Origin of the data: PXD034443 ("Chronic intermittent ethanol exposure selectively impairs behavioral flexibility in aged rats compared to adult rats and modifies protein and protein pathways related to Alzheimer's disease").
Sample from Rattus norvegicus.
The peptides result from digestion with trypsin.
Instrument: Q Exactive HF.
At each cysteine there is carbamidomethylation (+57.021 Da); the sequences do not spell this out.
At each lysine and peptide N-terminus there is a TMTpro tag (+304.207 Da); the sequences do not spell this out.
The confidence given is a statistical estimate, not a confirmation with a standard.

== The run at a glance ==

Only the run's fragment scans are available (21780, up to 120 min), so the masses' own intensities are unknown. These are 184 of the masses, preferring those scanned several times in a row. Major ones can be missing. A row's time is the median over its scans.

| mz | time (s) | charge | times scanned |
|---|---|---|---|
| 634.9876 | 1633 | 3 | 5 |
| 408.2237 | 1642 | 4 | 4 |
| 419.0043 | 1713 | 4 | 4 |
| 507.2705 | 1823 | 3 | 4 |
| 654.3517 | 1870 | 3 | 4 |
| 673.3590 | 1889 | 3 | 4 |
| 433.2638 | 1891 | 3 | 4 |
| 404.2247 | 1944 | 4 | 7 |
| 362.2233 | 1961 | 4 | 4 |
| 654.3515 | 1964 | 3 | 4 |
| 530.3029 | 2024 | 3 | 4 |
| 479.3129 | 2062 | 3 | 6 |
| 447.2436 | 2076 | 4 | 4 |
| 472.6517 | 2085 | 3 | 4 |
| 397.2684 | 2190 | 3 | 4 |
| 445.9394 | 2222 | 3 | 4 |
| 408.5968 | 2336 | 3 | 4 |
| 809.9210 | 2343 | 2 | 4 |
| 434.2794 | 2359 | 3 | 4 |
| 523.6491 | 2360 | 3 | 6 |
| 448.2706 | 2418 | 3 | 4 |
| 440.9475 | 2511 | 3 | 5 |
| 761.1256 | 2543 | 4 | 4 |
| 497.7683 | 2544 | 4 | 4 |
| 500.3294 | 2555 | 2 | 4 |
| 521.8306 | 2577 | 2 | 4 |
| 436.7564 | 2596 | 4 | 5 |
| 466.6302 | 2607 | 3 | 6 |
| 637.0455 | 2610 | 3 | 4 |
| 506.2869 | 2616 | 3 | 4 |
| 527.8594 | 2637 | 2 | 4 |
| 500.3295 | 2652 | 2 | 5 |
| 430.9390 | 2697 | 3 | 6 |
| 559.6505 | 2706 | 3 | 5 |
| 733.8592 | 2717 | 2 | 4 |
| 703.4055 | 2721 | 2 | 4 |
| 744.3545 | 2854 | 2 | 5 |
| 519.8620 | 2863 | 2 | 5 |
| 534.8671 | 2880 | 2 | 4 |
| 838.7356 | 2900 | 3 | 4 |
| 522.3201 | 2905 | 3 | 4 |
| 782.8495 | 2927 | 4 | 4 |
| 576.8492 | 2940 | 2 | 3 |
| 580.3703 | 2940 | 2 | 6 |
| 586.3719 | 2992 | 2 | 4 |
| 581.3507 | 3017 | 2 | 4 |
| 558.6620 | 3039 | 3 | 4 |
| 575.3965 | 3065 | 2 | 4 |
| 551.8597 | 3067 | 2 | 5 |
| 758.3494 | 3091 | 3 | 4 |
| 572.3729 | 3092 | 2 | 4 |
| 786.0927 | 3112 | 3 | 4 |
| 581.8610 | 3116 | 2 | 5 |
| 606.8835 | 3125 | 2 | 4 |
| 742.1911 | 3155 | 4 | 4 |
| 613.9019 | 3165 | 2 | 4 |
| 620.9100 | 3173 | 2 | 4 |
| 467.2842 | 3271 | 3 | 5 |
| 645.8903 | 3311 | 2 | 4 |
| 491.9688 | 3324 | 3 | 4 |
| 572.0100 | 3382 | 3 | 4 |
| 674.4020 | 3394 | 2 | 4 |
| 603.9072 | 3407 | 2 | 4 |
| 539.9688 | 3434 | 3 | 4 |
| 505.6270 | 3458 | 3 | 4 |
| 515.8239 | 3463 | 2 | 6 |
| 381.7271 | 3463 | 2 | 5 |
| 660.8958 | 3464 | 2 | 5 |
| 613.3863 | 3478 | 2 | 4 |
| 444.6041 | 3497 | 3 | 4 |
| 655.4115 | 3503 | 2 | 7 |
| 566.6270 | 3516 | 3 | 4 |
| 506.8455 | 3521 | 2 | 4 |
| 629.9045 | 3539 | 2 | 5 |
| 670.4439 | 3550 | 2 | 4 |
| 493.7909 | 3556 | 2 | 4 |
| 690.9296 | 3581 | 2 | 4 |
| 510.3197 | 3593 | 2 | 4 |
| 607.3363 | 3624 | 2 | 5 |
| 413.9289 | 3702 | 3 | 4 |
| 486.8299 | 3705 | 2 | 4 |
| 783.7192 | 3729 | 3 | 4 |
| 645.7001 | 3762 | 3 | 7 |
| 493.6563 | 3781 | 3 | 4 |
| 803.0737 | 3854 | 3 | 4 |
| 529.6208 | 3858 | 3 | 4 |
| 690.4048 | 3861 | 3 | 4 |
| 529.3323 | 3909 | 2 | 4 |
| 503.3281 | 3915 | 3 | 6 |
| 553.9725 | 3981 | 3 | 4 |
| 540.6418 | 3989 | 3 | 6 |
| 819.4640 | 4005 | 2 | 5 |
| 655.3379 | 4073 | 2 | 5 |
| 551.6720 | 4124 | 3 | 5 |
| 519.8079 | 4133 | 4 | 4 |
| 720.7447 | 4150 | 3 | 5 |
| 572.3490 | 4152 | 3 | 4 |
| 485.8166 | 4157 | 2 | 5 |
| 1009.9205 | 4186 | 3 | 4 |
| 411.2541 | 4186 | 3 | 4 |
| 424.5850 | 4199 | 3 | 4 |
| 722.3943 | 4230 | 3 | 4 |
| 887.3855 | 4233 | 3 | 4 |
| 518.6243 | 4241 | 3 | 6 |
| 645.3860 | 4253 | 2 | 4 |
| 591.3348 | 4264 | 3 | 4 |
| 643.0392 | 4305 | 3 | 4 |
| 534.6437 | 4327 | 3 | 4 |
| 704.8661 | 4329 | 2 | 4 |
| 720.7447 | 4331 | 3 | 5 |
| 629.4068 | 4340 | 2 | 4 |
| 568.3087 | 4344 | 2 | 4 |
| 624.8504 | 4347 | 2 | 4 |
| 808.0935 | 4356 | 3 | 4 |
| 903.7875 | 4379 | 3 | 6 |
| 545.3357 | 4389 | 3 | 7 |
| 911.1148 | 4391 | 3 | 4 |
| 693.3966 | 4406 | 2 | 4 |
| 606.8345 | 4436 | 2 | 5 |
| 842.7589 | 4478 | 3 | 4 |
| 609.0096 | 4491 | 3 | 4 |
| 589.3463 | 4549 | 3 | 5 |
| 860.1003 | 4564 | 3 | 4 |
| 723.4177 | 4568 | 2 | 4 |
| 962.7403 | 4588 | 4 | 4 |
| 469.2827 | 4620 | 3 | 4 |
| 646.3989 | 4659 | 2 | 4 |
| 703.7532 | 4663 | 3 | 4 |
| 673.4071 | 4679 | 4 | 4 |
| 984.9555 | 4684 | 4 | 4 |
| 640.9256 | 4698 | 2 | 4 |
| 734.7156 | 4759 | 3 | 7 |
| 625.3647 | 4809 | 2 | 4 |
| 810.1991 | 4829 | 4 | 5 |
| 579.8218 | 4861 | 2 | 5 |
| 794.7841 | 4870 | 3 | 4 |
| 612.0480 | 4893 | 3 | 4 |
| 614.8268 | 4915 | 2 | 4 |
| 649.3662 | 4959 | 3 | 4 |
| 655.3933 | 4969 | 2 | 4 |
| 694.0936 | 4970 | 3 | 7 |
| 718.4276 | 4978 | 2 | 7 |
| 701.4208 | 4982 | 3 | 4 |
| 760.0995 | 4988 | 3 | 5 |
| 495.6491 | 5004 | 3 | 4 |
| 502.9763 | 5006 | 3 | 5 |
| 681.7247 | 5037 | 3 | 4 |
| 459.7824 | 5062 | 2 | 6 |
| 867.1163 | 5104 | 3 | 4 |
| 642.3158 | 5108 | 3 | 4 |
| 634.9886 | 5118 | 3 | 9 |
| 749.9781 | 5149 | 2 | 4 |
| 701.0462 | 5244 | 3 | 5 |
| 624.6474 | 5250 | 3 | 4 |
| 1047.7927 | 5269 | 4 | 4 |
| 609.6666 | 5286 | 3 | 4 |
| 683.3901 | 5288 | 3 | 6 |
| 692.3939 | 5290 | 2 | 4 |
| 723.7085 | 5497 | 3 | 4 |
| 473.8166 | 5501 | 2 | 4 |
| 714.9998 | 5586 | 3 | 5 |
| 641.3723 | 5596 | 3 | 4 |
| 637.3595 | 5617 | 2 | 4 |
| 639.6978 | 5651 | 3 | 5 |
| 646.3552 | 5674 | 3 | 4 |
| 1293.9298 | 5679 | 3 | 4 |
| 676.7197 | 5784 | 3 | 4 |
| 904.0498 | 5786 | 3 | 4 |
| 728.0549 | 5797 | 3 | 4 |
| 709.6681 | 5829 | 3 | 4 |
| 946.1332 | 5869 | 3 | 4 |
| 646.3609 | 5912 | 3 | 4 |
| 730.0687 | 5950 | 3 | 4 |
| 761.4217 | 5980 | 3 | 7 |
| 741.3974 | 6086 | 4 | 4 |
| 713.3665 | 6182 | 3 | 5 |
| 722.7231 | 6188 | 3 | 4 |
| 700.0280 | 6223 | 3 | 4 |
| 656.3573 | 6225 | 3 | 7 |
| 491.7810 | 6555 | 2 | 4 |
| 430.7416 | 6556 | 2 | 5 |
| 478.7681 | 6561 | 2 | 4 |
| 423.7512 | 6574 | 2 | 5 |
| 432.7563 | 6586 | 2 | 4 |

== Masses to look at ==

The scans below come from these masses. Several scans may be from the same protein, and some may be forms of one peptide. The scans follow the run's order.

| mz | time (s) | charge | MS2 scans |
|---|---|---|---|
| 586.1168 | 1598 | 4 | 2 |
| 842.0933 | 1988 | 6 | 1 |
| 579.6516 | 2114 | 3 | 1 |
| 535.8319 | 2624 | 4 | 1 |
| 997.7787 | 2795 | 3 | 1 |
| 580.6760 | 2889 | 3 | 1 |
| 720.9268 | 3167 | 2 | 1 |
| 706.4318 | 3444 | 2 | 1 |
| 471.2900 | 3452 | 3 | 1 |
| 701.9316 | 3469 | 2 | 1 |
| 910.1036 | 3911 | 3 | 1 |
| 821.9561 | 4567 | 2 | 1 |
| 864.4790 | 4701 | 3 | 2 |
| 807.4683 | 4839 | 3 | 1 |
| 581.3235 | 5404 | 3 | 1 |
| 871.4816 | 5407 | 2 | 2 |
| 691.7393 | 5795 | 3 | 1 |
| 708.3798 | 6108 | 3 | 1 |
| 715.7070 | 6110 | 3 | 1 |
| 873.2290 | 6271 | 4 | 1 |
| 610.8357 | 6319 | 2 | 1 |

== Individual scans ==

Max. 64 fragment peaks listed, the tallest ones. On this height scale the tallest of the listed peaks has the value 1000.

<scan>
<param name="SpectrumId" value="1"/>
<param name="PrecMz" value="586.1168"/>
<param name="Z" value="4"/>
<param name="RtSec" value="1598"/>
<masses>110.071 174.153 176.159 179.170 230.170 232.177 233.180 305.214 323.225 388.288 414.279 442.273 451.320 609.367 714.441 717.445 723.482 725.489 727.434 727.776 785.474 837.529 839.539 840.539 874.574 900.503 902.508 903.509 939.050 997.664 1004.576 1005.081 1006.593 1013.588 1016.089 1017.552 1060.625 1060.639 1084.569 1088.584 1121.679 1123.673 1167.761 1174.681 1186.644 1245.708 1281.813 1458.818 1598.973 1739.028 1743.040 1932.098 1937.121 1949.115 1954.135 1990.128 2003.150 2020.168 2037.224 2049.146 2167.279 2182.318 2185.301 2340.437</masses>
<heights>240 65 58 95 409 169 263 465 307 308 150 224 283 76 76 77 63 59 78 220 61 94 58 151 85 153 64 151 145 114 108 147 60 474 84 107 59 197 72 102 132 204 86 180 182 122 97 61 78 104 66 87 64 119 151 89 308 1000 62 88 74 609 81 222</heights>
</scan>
Assignment: HKADNAVNKK
Certainty: 99%
What each peak is:
* 110.071 = immonium H
* 305.214 = intact tag
* 414.279 = a1
* 442.273 = b1
* 451.320 = y1
* 874.574 = b2
* 997.664 = y3
* 1060.639 = b4
* 1167.761 = y5
* 1174.681 = b5
* 1245.708 = b6
* 1281.813 = y6
* 1458.818 = b8

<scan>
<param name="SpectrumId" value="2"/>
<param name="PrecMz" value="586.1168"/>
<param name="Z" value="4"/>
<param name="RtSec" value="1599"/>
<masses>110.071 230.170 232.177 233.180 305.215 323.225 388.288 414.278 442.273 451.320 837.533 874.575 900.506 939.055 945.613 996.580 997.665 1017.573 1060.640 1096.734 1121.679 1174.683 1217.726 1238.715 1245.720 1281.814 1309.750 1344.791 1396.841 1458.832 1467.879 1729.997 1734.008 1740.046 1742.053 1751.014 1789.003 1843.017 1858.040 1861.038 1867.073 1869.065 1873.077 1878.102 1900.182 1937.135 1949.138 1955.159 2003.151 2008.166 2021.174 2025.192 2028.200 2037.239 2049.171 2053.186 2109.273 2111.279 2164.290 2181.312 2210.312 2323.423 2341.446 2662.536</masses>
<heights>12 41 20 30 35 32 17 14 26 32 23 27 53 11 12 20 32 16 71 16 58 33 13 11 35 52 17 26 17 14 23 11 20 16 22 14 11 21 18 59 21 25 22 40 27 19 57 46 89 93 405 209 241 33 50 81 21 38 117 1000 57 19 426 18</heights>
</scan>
The same precursor as scan 1 and at about the same time. The peaks in common include that scan's b2, b4, b5, b6, b8, y1, y3 and y6.
Assignment: HKADNAVNKK
Certainty: 90%
What each peak is:
* 110.071 = immonium H
* 305.215 = intact tag
* 414.278 = a1
* 442.273 = b1
* 451.320 = y1
* 874.575 = b2
* 945.613 = b3
* 997.665 = y3
* 1060.640 = b4
* 1096.734 = y4
* 1174.683 = b5
* 1217.726 = a6
* 1245.720 = b6
* 1281.814 = y6
* 1344.791 = b7
* 1396.841 = y7
* 1458.832 = b8
* 1467.879 = y8
* 1900.182 = y9
* 2341.446 = parent

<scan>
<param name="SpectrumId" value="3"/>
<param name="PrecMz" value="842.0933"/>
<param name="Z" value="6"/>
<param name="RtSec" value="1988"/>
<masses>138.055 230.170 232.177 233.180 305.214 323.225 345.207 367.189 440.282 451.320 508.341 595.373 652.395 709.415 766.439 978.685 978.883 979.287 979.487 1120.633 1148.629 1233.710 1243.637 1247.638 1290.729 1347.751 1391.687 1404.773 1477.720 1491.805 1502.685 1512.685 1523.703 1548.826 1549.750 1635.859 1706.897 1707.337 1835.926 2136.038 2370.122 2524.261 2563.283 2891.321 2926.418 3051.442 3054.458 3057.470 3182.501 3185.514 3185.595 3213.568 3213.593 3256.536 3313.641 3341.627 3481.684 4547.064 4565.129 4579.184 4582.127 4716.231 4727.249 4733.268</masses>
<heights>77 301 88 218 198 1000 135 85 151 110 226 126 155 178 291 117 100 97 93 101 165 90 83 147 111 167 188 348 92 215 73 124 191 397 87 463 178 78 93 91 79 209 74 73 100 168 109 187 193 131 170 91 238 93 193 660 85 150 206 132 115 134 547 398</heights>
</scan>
Assignment: none found

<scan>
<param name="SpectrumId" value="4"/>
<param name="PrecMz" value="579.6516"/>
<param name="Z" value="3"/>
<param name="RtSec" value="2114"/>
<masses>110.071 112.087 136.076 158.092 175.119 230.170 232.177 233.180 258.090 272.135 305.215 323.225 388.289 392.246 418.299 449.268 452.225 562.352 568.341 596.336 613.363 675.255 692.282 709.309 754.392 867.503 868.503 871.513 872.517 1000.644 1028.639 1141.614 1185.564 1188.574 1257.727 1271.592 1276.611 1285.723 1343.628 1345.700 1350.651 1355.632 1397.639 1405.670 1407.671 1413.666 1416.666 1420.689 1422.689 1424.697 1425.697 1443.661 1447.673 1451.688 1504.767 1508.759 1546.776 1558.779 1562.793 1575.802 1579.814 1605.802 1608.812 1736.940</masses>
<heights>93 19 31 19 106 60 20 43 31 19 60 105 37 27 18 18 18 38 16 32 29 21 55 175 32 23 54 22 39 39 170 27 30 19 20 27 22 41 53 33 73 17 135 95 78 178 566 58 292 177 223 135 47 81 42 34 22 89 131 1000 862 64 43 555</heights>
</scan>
Assignment: SGFKPCYNR
Certainty: 90%
What each peak is:
* 112.087 = immonium R-NH3
* 136.076 = immonium Y
* 158.092 = y1-NH3
* 175.119 = y1
* 272.135 = y2-NH3
* 305.215 = intact tag
* 392.246 = b1
* 449.268 = b2
* 452.225 = y3
* 568.341 = a3
* 596.336 = b3
* 692.282 = y5-NH3
* 709.309 = y5
* 1000.644 = a4
* 1028.639 = b4
* 1141.614 = y6
* 1257.727 = a6
* 1285.723 = b6
* 1345.700 = y8
* 1736.940 = parent

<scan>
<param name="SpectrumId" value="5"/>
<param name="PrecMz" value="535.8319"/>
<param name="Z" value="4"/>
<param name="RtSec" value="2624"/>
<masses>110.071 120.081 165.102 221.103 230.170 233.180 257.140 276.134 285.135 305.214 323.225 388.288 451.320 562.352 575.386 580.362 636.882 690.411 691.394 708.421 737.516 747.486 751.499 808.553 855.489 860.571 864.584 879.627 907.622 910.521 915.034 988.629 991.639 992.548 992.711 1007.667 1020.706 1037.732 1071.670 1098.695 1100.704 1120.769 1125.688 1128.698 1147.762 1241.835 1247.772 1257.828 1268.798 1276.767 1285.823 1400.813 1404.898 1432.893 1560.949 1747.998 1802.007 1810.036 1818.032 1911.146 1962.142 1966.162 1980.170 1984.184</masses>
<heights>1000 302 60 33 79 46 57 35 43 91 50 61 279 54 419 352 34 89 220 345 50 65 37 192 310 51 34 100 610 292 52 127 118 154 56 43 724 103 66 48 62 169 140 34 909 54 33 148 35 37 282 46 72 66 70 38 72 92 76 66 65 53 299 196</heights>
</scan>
Assignment: KAVIQHFQEK
Certainty: 99%
What each peak is:
* 110.071 = immonium H
* 120.081 = immonium F
* 257.140 = internal HF-CO
* 276.134 = internal FQ
* 285.135 = internal HF
* 305.214 = intact tag
* 451.320 = y1
* 562.352 = y2-H2O
* 580.362 = y2
* 690.411 = y3-H2O
* 691.394 = y3-NH3
* 708.421 = y3
* 737.516 = b1
* 808.553 = b2
* 855.489 = y4
* 879.627 = a3
* 907.622 = b3
* 992.548 = y5
* 992.711 = a4
* 1020.706 = b4
* 1257.828 = a6
* 1268.798 = b6-NH3
* 1285.823 = b6
* 1404.898 = a7
* 1432.893 = b7
* 1560.949 = b8

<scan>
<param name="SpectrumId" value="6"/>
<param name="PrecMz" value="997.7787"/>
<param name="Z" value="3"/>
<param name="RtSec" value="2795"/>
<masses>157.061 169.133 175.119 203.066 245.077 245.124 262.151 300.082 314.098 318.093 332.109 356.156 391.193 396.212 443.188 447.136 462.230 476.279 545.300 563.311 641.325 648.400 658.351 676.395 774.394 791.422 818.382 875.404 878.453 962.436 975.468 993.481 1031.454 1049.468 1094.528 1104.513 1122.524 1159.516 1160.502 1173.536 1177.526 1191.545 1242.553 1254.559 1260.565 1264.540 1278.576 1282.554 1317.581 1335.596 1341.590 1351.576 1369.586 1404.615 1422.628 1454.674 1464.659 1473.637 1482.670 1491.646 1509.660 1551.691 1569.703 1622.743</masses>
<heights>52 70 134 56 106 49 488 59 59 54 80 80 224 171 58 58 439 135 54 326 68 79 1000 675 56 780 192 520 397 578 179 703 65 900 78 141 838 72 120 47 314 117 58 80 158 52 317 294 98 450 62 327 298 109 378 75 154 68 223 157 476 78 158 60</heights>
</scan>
Assignment: GNSLDSDECSLSSGTQSSGCPVAESR
Certainty: 99%
What each peak is:
* 175.119 = y1
* 203.066 = internal DS
* 245.077 = internal DE
* 245.124 = y2-NH3
* 262.151 = y2
* 300.082 = internal DSD-H2O
* 314.098 = internal SDE-H2O
* 318.093 = internal DSD
* 332.109 = internal SDE
* 391.193 = y3
* 447.136 = internal DSDE
* 462.230 = y4
* 476.279 = b2
* 545.300 = b3-H2O
* 563.311 = b3
* 641.325 = y6-NH3
* 648.400 = a4
* 658.351 = y6
* 676.395 = b4
* 774.394 = b5-NH3
* 791.422 = b5
* 818.382 = y7
* 875.404 = y8
* 878.453 = b6
* 962.436 = y9
* 975.468 = b7-H2O
* 993.481 = b7
* 1031.454 = y10-H2O
* 1049.468 = y10
* 1094.528 = a8
* 1104.513 = b8-H2O
* 1122.524 = b8
* 1159.516 = y11-H2O
* 1160.502 = y11-NH3
* 1177.526 = y11
* 1254.559 = a9
* 1260.565 = y12-H2O
* 1264.540 = b9-H2O
* 1278.576 = y12
* 1282.554 = b9
* 1317.581 = y13-H2O
* 1335.596 = y13
* 1341.590 = a10
* 1351.576 = b10-H2O
* 1369.586 = b10
* 1404.615 = y14-H2O
* 1422.628 = y14
* 1454.674 = a11
* 1464.659 = b11-H2O
* 1482.670 = b11
* 1491.646 = y15-H2O
* 1509.660 = y15
* 1551.691 = b12-H2O
* 1569.703 = b12
* 1622.743 = y16

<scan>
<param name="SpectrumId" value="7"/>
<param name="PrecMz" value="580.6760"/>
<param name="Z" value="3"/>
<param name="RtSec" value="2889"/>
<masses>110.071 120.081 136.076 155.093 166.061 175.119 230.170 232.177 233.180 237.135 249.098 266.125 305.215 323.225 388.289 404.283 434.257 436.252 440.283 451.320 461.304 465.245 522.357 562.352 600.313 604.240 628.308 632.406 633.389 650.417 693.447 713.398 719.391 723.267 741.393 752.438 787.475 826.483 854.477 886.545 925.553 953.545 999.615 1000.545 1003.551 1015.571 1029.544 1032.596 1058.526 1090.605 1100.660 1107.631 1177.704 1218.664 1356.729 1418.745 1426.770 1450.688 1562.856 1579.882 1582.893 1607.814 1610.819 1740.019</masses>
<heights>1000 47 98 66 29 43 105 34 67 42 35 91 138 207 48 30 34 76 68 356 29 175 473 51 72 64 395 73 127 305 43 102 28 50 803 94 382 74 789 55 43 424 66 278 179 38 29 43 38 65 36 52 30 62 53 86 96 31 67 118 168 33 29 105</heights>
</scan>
Assignment: CYLLVHQAK
Certainty: 99%
What each peak is:
* 110.071 = immonium H
* 136.076 = immonium Y
* 237.135 = internal VH
* 266.125 = internal HQ
* 305.215 = intact tag
* 451.320 = y1
* 465.245 = b1
* 522.357 = y2
* 600.313 = a2
* 628.308 = b2
* 632.406 = y3-H2O
* 633.389 = y3-NH3
* 650.417 = y3
* 713.398 = a3
* 741.393 = b3
* 787.475 = y4
* 826.483 = a4
* 854.477 = b4
* 886.545 = y5
* 925.553 = a5
* 953.545 = b5
* 1090.605 = b6
* 1218.664 = b7
* 1740.019 = parent

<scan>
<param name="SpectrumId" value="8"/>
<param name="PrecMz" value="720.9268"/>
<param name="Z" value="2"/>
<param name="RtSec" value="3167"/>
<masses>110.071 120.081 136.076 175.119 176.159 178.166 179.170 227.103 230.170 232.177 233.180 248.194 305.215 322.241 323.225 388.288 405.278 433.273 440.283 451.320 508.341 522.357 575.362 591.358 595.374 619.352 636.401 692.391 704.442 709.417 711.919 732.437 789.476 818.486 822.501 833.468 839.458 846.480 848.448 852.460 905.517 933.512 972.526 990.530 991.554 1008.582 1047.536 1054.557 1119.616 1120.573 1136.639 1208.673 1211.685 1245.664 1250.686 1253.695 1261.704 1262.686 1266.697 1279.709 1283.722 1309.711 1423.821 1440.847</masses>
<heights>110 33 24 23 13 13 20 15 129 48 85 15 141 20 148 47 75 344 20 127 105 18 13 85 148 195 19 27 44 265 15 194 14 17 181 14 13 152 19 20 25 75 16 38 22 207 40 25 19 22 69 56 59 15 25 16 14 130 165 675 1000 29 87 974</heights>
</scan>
Assignment: QWLNSGK
Certainty: 99%
What each peak is:
* 305.215 = intact tag
* 405.278 = a1
* 433.273 = b1
* 451.320 = y1
* 508.341 = y2
* 591.358 = a2
* 595.374 = y3
* 619.352 = b2
* 692.391 = y4-NH3
* 704.442 = a3
* 709.417 = y4
* 711.919 = parent-H2O²⁺
* 732.437 = b3
* 818.486 = a4
* 822.501 = y5
* 846.480 = b4
* 905.517 = a5
* 933.512 = b5
* 972.526 = b6-H2O
* 990.530 = b6
* 991.554 = y6-NH3
* 1008.582 = y6
* 1440.847 = parent

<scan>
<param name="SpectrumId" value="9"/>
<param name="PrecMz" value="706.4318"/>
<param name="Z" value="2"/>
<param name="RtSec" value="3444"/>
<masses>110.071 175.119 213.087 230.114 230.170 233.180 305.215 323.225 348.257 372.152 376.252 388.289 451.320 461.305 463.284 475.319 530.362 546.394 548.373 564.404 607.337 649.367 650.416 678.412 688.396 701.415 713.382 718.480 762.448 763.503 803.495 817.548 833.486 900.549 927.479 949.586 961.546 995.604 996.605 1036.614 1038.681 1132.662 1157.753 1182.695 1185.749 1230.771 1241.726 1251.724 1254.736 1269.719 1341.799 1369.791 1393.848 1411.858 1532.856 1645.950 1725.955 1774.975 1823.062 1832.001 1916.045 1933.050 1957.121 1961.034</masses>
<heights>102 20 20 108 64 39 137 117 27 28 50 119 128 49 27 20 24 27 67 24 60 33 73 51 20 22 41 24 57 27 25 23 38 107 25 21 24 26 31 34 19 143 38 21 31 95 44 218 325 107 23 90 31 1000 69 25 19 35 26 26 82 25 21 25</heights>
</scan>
Assignment: ASWIAQK
Certainty: 90%
What each peak is:
* 305.215 = intact tag
* 348.257 = a1
* 376.252 = b1
* 451.320 = y1
* 463.284 = b2
* 649.367 = b3
* 650.416 = y3
* 762.448 = b4
* 763.503 = y4
* 833.486 = b5
* 949.586 = y5
* 961.546 = b6
* 1036.614 = y6
* 1411.858 = parent

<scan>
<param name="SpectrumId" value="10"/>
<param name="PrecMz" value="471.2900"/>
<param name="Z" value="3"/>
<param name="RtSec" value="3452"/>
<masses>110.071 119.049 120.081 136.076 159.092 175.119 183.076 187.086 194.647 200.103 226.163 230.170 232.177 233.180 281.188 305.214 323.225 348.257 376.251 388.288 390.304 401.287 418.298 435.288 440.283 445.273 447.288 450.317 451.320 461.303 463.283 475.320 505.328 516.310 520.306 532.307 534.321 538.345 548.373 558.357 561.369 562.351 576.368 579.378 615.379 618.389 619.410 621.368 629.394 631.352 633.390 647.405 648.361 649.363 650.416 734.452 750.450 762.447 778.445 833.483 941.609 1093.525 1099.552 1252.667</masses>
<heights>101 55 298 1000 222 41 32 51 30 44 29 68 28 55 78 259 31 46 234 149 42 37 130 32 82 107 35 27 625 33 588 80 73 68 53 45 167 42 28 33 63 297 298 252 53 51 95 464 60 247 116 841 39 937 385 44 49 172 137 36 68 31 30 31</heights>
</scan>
Same neutral mass as scan 9, in a different charge state and at about the same time. Shared peaks include scan 9's b1, b2, b3, b4, b5, y1 and y3.
Assignment: ASWIAQK
Certainty: 99%
What each peak is:
* 159.092 = immonium W
* 200.103 = internal AQ
* 226.163 = y1²⁺
* 305.214 = intact tag
* 348.257 = a1
* 376.251 = b1
* 435.288 = a2
* 445.273 = b2-H2O
* 451.320 = y1
* 463.283 = b2
* 561.369 = y2-H2O
* 562.351 = y2-NH3
* 579.378 = y2
* 621.368 = a3
* 631.352 = b3-H2O
* 633.390 = y3-NH3
* 649.363 = b3
* 650.416 = y3
* 734.452 = a4
* 762.447 = b4
* 833.483 = b5

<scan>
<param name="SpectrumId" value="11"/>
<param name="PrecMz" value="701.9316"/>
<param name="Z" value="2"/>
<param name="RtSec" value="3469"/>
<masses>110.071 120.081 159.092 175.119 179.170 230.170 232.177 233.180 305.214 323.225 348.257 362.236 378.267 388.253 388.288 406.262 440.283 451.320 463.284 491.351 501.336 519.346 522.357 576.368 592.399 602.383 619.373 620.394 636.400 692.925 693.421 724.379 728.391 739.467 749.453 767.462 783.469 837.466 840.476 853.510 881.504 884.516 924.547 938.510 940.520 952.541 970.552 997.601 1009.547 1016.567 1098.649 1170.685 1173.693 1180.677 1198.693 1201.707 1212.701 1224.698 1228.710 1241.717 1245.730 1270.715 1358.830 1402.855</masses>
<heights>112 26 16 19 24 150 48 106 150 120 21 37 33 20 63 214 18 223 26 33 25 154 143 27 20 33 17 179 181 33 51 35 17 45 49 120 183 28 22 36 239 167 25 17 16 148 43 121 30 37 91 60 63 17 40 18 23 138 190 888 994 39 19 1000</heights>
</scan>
Assignment: TLTFNAK
Certainty: 99%
What each peak is:
* 120.081 = immonium F
* 305.214 = intact tag
* 378.267 = a1
* 406.262 = b1
* 451.320 = y1
* 491.351 = a2
* 501.336 = b2-H2O
* 519.346 = b2
* 522.357 = y2
* 592.399 = a3
* 602.383 = b3-H2O
* 619.373 = y3-NH3
* 620.394 = b3
* 636.400 = y3
* 692.925 = parent-H2O²⁺
* 693.421 = parent-NH3²⁺
* 739.467 = a4
* 749.453 = b4-H2O
* 767.462 = b4
* 783.469 = y4
* 853.510 = a5
* 881.504 = b5
* 884.516 = y5
* 924.547 = a6
* 952.541 = b6
* 997.601 = y6
* 1402.855 = parent

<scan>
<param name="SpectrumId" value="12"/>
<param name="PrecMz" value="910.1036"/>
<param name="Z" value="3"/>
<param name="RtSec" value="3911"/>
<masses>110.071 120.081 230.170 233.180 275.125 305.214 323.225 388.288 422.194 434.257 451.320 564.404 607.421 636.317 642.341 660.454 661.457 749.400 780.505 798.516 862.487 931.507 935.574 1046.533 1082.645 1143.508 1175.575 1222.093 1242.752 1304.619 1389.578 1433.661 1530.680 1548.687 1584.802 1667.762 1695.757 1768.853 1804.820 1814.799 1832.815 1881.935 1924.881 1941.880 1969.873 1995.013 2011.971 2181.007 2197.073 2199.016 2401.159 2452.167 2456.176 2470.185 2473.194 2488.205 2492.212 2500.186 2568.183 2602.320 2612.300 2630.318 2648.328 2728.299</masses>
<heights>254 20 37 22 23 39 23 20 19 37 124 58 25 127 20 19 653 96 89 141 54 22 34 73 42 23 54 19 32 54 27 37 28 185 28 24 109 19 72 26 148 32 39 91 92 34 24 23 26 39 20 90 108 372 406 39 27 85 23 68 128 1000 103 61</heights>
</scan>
Assignment: ESDILS[+79.9663]DEEEDFHHPLK
Certainty: 98%
What each peak is:
* 110.071 = immonium H
* 120.081 = immonium F
* 275.125 = internal HH
* 305.214 = intact tag
* 422.194 = internal FHH
* 434.257 = b1
* 451.320 = y1
* 564.404 = y2
* 636.317 = b3
* 661.457 = y3
* 749.400 = b4
* 780.505 = y4-H2O
* 798.516 = y4
* 862.487 = b5
* 931.507 = b6-H3PO4
* 935.574 = y5
* 1046.533 = b7-H3PO4
* 1082.645 = y6
* 1175.575 = b8-H3PO4
* 1304.619 = b9-H3PO4
* 1433.661 = b10-H3PO4
* 1548.687 = b11-H3PO4
* 1584.802 = y10
* 1695.757 = b12-H3PO4
* 1768.853 = y12-H3PO4
* 1832.815 = b13-H3PO4
* 1881.935 = y13-H3PO4
* 1969.873 = b14-H3PO4
* 1995.013 = y14-H3PO4
* 2197.073 = y16-H3PO4
* 2728.299 = parent

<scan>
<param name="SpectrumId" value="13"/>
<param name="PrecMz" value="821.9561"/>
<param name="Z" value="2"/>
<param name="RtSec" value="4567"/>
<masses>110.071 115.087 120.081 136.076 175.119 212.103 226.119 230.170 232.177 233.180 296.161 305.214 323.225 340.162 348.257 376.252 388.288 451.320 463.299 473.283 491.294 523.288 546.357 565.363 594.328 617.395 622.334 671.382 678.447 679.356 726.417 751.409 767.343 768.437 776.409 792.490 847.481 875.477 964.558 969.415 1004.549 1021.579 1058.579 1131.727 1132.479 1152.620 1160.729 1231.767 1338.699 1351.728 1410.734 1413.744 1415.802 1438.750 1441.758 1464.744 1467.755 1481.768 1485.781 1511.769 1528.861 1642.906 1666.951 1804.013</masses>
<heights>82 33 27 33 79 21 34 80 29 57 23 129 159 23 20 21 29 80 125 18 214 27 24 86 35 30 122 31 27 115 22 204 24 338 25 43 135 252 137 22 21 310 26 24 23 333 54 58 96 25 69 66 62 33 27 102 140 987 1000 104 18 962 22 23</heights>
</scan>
Assignment: WMGPVPPTLNAR
Certainty: 99%
What each peak is:
* 175.119 = y1
* 296.161 = internal PPT
* 305.214 = intact tag
* 463.299 = a1
* 473.283 = y4
* 491.294 = b1
* 523.288 = internal PPTLN
* 594.328 = internal PPTLNA
* 622.334 = b2
* 671.382 = y6
* 679.356 = b3
* 751.409 = y7-NH3
* 768.437 = y7
* 776.409 = b4
* 847.481 = a5
* 875.477 = b5
* 964.558 = y9
* 1004.549 = y10-NH3
* 1021.579 = y10
* 1152.620 = y11
* 1642.906 = parent

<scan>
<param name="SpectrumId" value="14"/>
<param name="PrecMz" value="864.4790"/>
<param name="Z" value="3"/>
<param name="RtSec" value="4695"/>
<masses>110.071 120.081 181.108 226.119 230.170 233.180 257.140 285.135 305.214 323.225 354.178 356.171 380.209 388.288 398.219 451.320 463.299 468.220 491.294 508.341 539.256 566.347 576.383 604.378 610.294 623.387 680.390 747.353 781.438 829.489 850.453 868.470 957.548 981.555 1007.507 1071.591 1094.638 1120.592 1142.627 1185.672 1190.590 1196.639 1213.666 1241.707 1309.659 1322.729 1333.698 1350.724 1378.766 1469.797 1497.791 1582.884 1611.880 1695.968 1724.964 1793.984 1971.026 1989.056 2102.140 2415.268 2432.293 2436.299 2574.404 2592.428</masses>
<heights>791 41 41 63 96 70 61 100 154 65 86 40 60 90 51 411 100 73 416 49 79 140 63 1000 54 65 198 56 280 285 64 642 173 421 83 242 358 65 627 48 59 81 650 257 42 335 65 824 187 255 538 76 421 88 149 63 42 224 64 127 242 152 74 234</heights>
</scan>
Assignment: WLPQQNAAHFLLSTNDK
Certainty: 99%
What each peak is:
* 110.071 = immonium H
* 120.081 = immonium F
* 226.119 = internal PQ
* 257.140 = internal HF-CO
* 285.135 = internal HF
* 305.214 = intact tag
* 354.178 = internal PQQ
* 356.171 = internal AHF
* 398.219 = internal HFL
* 451.320 = y1
* 463.299 = a1
* 468.220 = internal PQQN
* 491.294 = b1
* 539.256 = internal PQQNA
* 566.347 = y2
* 576.383 = a2
* 604.378 = b2
* 610.294 = internal PQQNAA
* 680.390 = y3
* 781.438 = y4
* 829.489 = b4
* 850.453 = y5-H2O
* 868.470 = y5
* 957.548 = b5
* 981.555 = y6
* 1071.591 = b6
* 1094.638 = y7
* 1142.627 = b7
* 1185.672 = a8
* 1196.639 = b8-NH3
* 1213.666 = b8
* 1241.707 = y8
* 1322.729 = a9
* 1333.698 = b9-NH3
* 1350.724 = b9
* 1378.766 = y9
* 1469.797 = a10
* 1497.791 = b10
* 1971.026 = y15-NH3

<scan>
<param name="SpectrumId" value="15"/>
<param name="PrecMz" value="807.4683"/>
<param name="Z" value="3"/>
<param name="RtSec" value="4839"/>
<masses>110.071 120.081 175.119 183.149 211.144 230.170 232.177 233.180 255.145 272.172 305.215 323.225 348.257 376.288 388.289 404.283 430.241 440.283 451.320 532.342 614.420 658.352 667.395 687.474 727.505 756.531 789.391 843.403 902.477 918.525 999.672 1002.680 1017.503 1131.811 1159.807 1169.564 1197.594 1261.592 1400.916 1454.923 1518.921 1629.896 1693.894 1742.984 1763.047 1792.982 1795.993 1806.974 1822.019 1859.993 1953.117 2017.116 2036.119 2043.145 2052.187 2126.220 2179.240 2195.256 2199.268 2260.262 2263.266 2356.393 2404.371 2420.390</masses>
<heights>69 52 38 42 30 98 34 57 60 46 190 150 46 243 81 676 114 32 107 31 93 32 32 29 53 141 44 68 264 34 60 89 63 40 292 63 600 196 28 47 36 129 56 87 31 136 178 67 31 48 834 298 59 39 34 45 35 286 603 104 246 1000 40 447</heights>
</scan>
Assignment: VPILKPM[+15.9949]DLMVEASPR
Certainty: 99%
What each peak is:
* 175.119 = y1
* 255.145 = y2-NH3
* 272.172 = y2
* 305.215 = intact tag
* 376.288 = a1
* 404.283 = b1
* 430.241 = y4
* 614.420 = b3
* 658.352 = y6
* 727.505 = b4
* 756.531 = internal PILK
* 789.391 = y7
* 902.477 = y8
* 1017.503 = y9
* 1131.811 = a5
* 1159.807 = b5
* 1197.594 = y11-CH4SO
* 1261.592 = y11
* 1454.923 = b8-CH4SO
* 1518.921 = b8
* 1629.896 = y12-CH4SO
* 1693.894 = y12
* 1742.984 = y13-CH4SO
* 1763.047 = b10
* 1806.974 = y13
* 1953.117 = y15-CH4SO
* 2017.116 = y15
* 2420.390 = parent

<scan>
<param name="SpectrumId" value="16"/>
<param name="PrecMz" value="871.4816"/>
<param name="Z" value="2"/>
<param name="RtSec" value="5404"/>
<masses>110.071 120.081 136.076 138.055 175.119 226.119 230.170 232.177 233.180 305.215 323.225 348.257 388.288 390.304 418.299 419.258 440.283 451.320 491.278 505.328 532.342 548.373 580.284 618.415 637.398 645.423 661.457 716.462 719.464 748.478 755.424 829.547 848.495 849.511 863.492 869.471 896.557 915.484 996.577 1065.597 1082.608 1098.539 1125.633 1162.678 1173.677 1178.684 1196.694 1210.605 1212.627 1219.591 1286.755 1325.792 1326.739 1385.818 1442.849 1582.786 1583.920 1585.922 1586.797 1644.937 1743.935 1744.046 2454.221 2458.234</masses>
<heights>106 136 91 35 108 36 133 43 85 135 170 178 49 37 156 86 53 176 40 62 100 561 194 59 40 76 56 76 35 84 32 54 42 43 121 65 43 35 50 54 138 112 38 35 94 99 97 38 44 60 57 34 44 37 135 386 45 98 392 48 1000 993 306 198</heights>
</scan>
Assignment: NIIALAFDYNQR
Certainty: 90%
What each peak is:
* 120.081 = immonium F
* 136.076 = immonium Y
* 175.119 = y1
* 305.215 = intact tag
* 419.258 = b1
* 532.342 = b2
* 580.284 = y4
* 645.423 = b3
* 716.462 = b4
* 829.547 = b5
* 1162.678 = b8
Probably co-isolated: LSLTEFSLPK, charge 2, m/z 872.03; its peaks: y1 451.320, b2 505.328, y2 548.373, b3 618.415, y3 661.457, b4 719.464, b7 1082.608

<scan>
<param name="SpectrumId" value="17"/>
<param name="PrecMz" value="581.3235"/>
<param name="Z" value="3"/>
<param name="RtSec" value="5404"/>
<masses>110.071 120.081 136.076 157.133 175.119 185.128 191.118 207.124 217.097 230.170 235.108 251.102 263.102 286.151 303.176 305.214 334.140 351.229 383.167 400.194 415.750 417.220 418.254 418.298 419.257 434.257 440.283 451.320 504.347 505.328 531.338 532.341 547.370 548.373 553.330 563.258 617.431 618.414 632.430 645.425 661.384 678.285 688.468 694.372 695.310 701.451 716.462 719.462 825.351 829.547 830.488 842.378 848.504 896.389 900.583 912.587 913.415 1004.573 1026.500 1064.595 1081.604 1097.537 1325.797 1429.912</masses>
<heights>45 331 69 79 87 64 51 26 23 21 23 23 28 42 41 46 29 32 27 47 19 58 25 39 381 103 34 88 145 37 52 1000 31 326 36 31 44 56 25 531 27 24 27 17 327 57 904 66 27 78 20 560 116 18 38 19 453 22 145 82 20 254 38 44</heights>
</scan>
The same neutral mass as scan 16, at another charge and at about the same time. The peaks in common include scan 16's b1, b2, b3, b4, b5 and y1.
Assignment: NIIALAFDYNQR
Certainty: 99%
What each peak is:
* 120.081 = immonium F
* 136.076 = immonium Y
* 157.133 = internal IA-CO
* 175.119 = y1
* 185.128 = internal IA
* 235.108 = internal FD-CO
* 263.102 = internal FD
* 286.151 = y2-NH3
* 303.176 = y2
* 305.214 = intact tag
* 334.140 = internal AFD
* 400.194 = y3-NH3
* 417.220 = y3
* 419.257 = b1
* 504.347 = a2
* 532.341 = b2
* 563.258 = y4-NH3
* 617.431 = a3
* 645.425 = b3
* 678.285 = y5-NH3
* 688.468 = a4
* 695.310 = y5
* 716.462 = b4
* 825.351 = y6-NH3
* 829.547 = b5
* 842.378 = y6
* 896.389 = y7-NH3
* 900.583 = b6
* 913.415 = y7
* 1026.500 = y8
* 1097.537 = y9

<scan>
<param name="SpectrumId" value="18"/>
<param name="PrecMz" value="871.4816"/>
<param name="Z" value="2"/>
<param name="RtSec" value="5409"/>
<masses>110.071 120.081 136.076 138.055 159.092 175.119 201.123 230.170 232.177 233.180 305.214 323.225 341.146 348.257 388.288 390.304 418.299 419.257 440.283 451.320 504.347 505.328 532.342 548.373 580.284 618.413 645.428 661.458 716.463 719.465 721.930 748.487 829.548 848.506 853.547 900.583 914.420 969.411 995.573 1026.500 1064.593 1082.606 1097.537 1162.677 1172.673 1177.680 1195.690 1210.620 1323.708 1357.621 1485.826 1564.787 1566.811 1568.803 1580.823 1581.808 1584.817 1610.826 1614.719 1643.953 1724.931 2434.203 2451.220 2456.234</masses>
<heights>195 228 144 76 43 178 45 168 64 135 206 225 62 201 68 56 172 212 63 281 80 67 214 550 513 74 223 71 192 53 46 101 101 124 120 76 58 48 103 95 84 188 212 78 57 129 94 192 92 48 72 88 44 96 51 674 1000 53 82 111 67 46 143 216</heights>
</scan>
The same precursor as scan 16 and at about the same time. Shared peaks include that scan's b1, b2, b3, b4, b5, b8, y1 and y4.
Assignment: NIIALAFDYNQR
Certainty: 99%
What each peak is:
* 120.081 = immonium F
* 136.076 = immonium Y
* 175.119 = y1
* 305.214 = intact tag
* 419.257 = b1
* 504.347 = a2
* 532.342 = b2
* 580.284 = y4
* 645.428 = b3
* 716.463 = b4
* 829.548 = b5
* 900.583 = b6
* 1026.500 = y8
* 1097.537 = y9
* 1162.677 = b8
* 1210.620 = y10
* 1323.708 = y11
Probably co-isolated: LSLTEFSLPK, charge 2, m/z 872.03; its peaks: y1 451.320, b2 505.328, y2 548.373, b3 618.413, y3 661.458, b4 719.465, y4 748.487, b5 848.506, b6 995.573, b7 1082.606, b8 1195.690

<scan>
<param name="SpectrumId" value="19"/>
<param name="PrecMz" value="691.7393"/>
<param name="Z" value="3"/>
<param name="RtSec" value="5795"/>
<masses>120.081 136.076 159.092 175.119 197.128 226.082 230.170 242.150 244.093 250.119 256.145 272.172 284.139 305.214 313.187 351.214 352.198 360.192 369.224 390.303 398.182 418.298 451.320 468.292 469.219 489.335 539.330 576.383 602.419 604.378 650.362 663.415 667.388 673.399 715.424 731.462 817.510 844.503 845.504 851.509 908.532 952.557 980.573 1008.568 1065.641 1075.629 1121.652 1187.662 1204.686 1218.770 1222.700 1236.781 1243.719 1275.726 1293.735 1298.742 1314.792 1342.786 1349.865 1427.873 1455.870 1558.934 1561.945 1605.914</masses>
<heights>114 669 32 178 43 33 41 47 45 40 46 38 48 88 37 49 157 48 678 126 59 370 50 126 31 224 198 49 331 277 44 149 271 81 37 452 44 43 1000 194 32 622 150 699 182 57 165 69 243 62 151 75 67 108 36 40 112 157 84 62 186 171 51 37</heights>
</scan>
Assignment: LALENYITALQAVPPR
Certainty: 99%
What each peak is:
* 136.076 = immonium Y
* 175.119 = y1
* 197.128 = internal VP
* 226.082 = internal EN-H2O
* 242.150 = internal LQ
* 244.093 = internal EN
* 272.172 = y2
* 305.214 = intact tag
* 313.187 = internal ALQ
* 351.214 = y3-H2O
* 352.198 = y3-NH3
* 369.224 = y3
* 390.303 = a1
* 418.298 = b1
* 468.292 = y4
* 489.335 = b2
* 539.330 = y5
* 602.419 = b3
* 650.362 = y6-NH3
* 667.388 = y6
* 731.462 = b4
* 817.510 = a5
* 845.504 = b5
* 851.509 = y8
* 952.557 = y9
* 980.573 = a6
* 1008.568 = b6
* 1065.641 = y10
* 1121.652 = b7
* 1204.686 = b8-H2O
* 1222.700 = b8
* 1275.726 = b9-H2O
* 1293.735 = b9
* 1605.914 = b12

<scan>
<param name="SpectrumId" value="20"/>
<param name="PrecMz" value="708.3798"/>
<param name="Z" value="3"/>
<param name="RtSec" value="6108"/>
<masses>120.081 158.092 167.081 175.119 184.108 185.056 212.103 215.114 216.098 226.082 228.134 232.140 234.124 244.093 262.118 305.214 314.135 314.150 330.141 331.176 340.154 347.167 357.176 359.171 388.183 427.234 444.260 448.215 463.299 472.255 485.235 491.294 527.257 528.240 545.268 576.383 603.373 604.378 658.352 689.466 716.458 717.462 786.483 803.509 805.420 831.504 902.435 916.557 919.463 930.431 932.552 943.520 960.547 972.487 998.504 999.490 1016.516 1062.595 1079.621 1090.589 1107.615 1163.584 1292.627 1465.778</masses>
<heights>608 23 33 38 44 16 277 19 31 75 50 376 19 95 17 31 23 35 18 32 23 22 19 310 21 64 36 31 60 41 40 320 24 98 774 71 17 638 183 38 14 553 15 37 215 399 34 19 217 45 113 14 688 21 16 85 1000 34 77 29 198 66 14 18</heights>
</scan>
Assignment: WLLNEFPNFIPTDGR
Certainty: 99%
What each peak is:
* 120.081 = immonium F
* 158.092 = y1-NH3
* 175.119 = y1
* 184.108 = internal PN-CO
* 212.103 = internal PN
* 215.114 = y2-NH3
* 216.098 = y4-NH3²⁺
* 226.082 = internal NE-H2O
* 228.134 = internal LN
* 232.140 = y2
* 234.124 = internal NF-CO
* 244.093 = internal NE
* 262.118 = internal NF
* 305.214 = intact tag
* 314.135 = internal PTD
* 330.141 = y3-NH3
* 347.167 = y3
* 357.176 = internal LNE
* 359.171 = internal FPN
* 448.215 = y4
* 463.299 = a1
* 472.255 = internal PNFI
* 491.294 = b1
* 527.257 = y5-H2O
* 528.240 = y5-NH3
* 545.268 = y5
* 576.383 = a2
* 604.378 = b2
* 658.352 = y6
* 689.466 = a3
* 717.462 = b3
* 803.509 = a4
* 805.420 = y7
* 831.504 = b4
* 902.435 = y8-NH3
* 919.463 = y8
* 932.552 = a5
* 943.520 = b5-NH3
* 960.547 = b5
* 998.504 = y9-H2O
* 999.490 = y9-NH3
* 1016.516 = y9
* 1079.621 = a6
* 1090.589 = b6-NH3
* 1107.615 = b6
* 1163.584 = y10
* 1292.627 = y11
* 1465.778 = b9

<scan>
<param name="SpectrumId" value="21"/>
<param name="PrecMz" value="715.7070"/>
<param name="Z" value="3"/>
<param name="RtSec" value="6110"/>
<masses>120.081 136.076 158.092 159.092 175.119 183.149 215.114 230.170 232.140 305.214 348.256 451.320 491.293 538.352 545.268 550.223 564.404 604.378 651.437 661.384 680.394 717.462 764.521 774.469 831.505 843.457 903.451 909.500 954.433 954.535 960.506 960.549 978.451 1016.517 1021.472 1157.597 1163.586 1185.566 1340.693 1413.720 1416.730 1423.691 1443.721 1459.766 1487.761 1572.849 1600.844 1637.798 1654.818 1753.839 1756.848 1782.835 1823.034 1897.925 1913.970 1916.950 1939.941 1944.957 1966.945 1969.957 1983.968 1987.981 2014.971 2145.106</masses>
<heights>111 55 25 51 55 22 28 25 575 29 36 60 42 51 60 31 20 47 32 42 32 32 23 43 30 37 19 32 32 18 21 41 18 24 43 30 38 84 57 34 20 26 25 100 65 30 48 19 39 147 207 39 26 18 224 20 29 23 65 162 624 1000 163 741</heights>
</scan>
Relative to scan 20, the neutral mass is about 21.98 Da heavier. Recurring here: that scan's b2, b3, b4, y1, y2, y5, y9 and y10. Shifted by that mass: that scan's b9 to 1487.761.
Assignment: WLLNEFPNFIPTDGR and a sodium ion in place of a proton (+21.982 Da), position not fixed by the fragments
Certainty: 90%
What each peak is:
* 120.081 = immonium F
* 158.092 = y1-NH3
* 159.092 = immonium W
* 175.119 = y1
* 215.114 = y2-NH3
* 232.140 = y2
* 305.214 = intact tag
* 491.293 = b1
* 545.268 = y5
* 604.378 = b2
* 717.462 = b3
* 831.505 = b4
* 1016.517 = y9
* 1163.586 = y10
* 1340.693 = b8
* 1459.766 = a9
* 1487.761 = b9
* 1572.849 = a10
* 1600.844 = b10
* 1637.798 = y14-NH3
* 1654.818 = y14
* 1913.970 = b13
* 2145.106 = parent

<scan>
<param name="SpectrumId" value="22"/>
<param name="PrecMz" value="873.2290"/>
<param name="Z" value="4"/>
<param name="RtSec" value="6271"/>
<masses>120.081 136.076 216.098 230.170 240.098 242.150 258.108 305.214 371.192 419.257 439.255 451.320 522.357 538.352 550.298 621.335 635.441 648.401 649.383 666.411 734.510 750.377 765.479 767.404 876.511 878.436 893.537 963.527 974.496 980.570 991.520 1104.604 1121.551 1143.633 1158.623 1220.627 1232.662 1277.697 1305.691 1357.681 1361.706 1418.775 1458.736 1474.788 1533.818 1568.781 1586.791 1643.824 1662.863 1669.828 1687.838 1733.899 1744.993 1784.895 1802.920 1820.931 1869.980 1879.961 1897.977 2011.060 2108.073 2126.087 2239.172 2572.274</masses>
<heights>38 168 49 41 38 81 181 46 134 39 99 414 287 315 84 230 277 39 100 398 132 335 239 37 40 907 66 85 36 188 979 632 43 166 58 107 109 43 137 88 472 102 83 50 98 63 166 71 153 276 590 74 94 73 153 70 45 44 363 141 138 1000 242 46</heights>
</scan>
Assignment: AAYSFYNVHTQTPLLDLMSDALVLAK
Certainty: 99%
What each peak is:
* 120.081 = immonium F
* 136.076 = immonium Y
* 305.214 = intact tag
* 439.255 = internal PLLD
* 451.320 = y1
* 522.357 = y2
* 635.441 = y3
* 734.510 = y4
* 1121.551 = b7
* 1220.627 = b8
* 1357.681 = b9
* 1458.736 = b10
* 1568.781 = b11-H2O
* 1586.791 = b11
* 1669.828 = b12-H2O
* 1687.838 = b12
* 1784.895 = b13
* 1869.980 = a14
* 1879.961 = b14-H2O
* 1897.977 = b14
* 2011.060 = b15
* 2108.073 = b16-H2O
* 2126.087 = b16
* 2239.172 = b17
* 2572.274 = b20

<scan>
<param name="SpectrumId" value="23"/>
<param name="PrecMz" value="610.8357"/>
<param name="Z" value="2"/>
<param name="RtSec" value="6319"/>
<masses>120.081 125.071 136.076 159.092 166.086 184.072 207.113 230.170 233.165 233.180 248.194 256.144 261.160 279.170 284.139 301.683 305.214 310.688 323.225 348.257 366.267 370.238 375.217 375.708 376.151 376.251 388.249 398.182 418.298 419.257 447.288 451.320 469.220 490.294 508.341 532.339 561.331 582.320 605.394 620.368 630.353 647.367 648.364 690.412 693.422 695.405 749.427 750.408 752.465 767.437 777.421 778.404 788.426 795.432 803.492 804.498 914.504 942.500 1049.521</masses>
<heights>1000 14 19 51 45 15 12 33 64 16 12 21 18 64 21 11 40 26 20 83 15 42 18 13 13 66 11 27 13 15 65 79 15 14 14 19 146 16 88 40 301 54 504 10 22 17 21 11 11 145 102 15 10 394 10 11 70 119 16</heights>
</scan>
Assignment: AANSFFLF
Certainty: 99%
What each peak is:
* 120.081 = immonium F
* 166.086 = y1
* 261.160 = y2-H2O
* 279.170 = y2
* 305.214 = intact tag
* 348.257 = a1
* 376.251 = b1
* 447.288 = b2
* 561.331 = b3
* 620.368 = a4
* 630.353 = b4-H2O
* 648.364 = b4
* 767.437 = a5
* 777.421 = b5-H2O
* 778.404 = b5-NH3
* 795.432 = b5
* 914.504 = a6
* 942.500 = b6

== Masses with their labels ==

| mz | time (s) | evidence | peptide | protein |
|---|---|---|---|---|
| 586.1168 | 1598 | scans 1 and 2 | HKADNAVNKK | Atp8a1 |
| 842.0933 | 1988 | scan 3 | no label | - |
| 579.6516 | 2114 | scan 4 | SGFKPCYNR | Lrp1b |
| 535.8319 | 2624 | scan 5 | KAVIQHFQEK | App |
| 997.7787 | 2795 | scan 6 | GNSLDSDECSLSSGTQSSGCPVAESR | Tiam2 |
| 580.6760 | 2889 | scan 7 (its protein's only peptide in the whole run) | CYLLVHQAK | Nsun2 (rests on one peptide) |
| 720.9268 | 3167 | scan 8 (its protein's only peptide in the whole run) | QWLNSGK | Ppp1r12b (rests on one peptide) |
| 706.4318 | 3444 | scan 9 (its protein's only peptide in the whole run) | ASWIAQK | Ctbs (rests on one peptide) |
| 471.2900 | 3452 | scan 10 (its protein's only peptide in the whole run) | ASWIAQK | Ctbs (rests on one peptide) |
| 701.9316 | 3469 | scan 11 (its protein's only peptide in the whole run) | TLTFNAK | Bspry (rests on one peptide) |
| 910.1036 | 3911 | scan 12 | ESDILS[+79.9663]DEEEDFHHPLK | Tiam2 |
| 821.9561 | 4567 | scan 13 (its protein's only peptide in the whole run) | WMGPVPPTLNAR | Gstk1 (rests on one peptide) |
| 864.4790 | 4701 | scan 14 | WLPQQNAAHFLLSTNDK | Ppp2r2d |
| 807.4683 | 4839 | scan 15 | VPILKPM[+15.9949]DLMVEASPR | Ppp2r2d |
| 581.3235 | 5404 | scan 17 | NIIALAFDYNQR | Lrp1b |
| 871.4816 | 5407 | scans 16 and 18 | NIIALAFDYNQR | Lrp1b |
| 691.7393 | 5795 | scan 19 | LALENYITALQAVPPR | App |
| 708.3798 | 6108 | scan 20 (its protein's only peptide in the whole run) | WLLNEFPNFIPTDGR | Cntn2 (rests on one peptide) |
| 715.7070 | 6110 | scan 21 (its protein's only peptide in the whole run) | WLLNEFPNFIPTDGR + a sodium ion in place of a proton (+21.982 Da) (site open) | Cntn2 (rests on one peptide) |
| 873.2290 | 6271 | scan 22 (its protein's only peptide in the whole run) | AAYSFYNVHTQTPLLDLMSDALVLAK | Nmt1 (rests on one peptide) |
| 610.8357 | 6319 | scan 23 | AANSFFLF | Atp8a1 |

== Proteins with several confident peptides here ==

- Scans 1, 2 and 23: 2 peptides of Phospholipid-transporting ATPase (Atp8a1, A6JDA0). These scans cover residues 76-83 and 124-133 of its 1088 residues.
- Scans 4, 16, 17 and 18: 2 peptides of LDL receptor related protein 1B (Lrp1b, F1M443). These scans cover residues 1900-1911 and 2231-2239 of its 4243 residues.
- Scans 5 and 19: 2 peptides of Amyloid-beta precursor protein (App, P08592). These scans cover residues 429-438 and 471-486 of its 770 residues.
- Scans 6 and 12: 2 peptides of TIAM Rac1 associated GEF 2 (Tiam2, D3ZMS5). These scans cover residues 1532-1557 and 1583-1599 of its 1714 residues.
- Scans 14 and 15: 2 peptides of Serine/threonine-protein phosphatase 2A 55 kDa regulatory subunit B delta isoform (Ppp2r2d, P56932). These scans cover residues 107-123 and 160-175 of its 453 residues.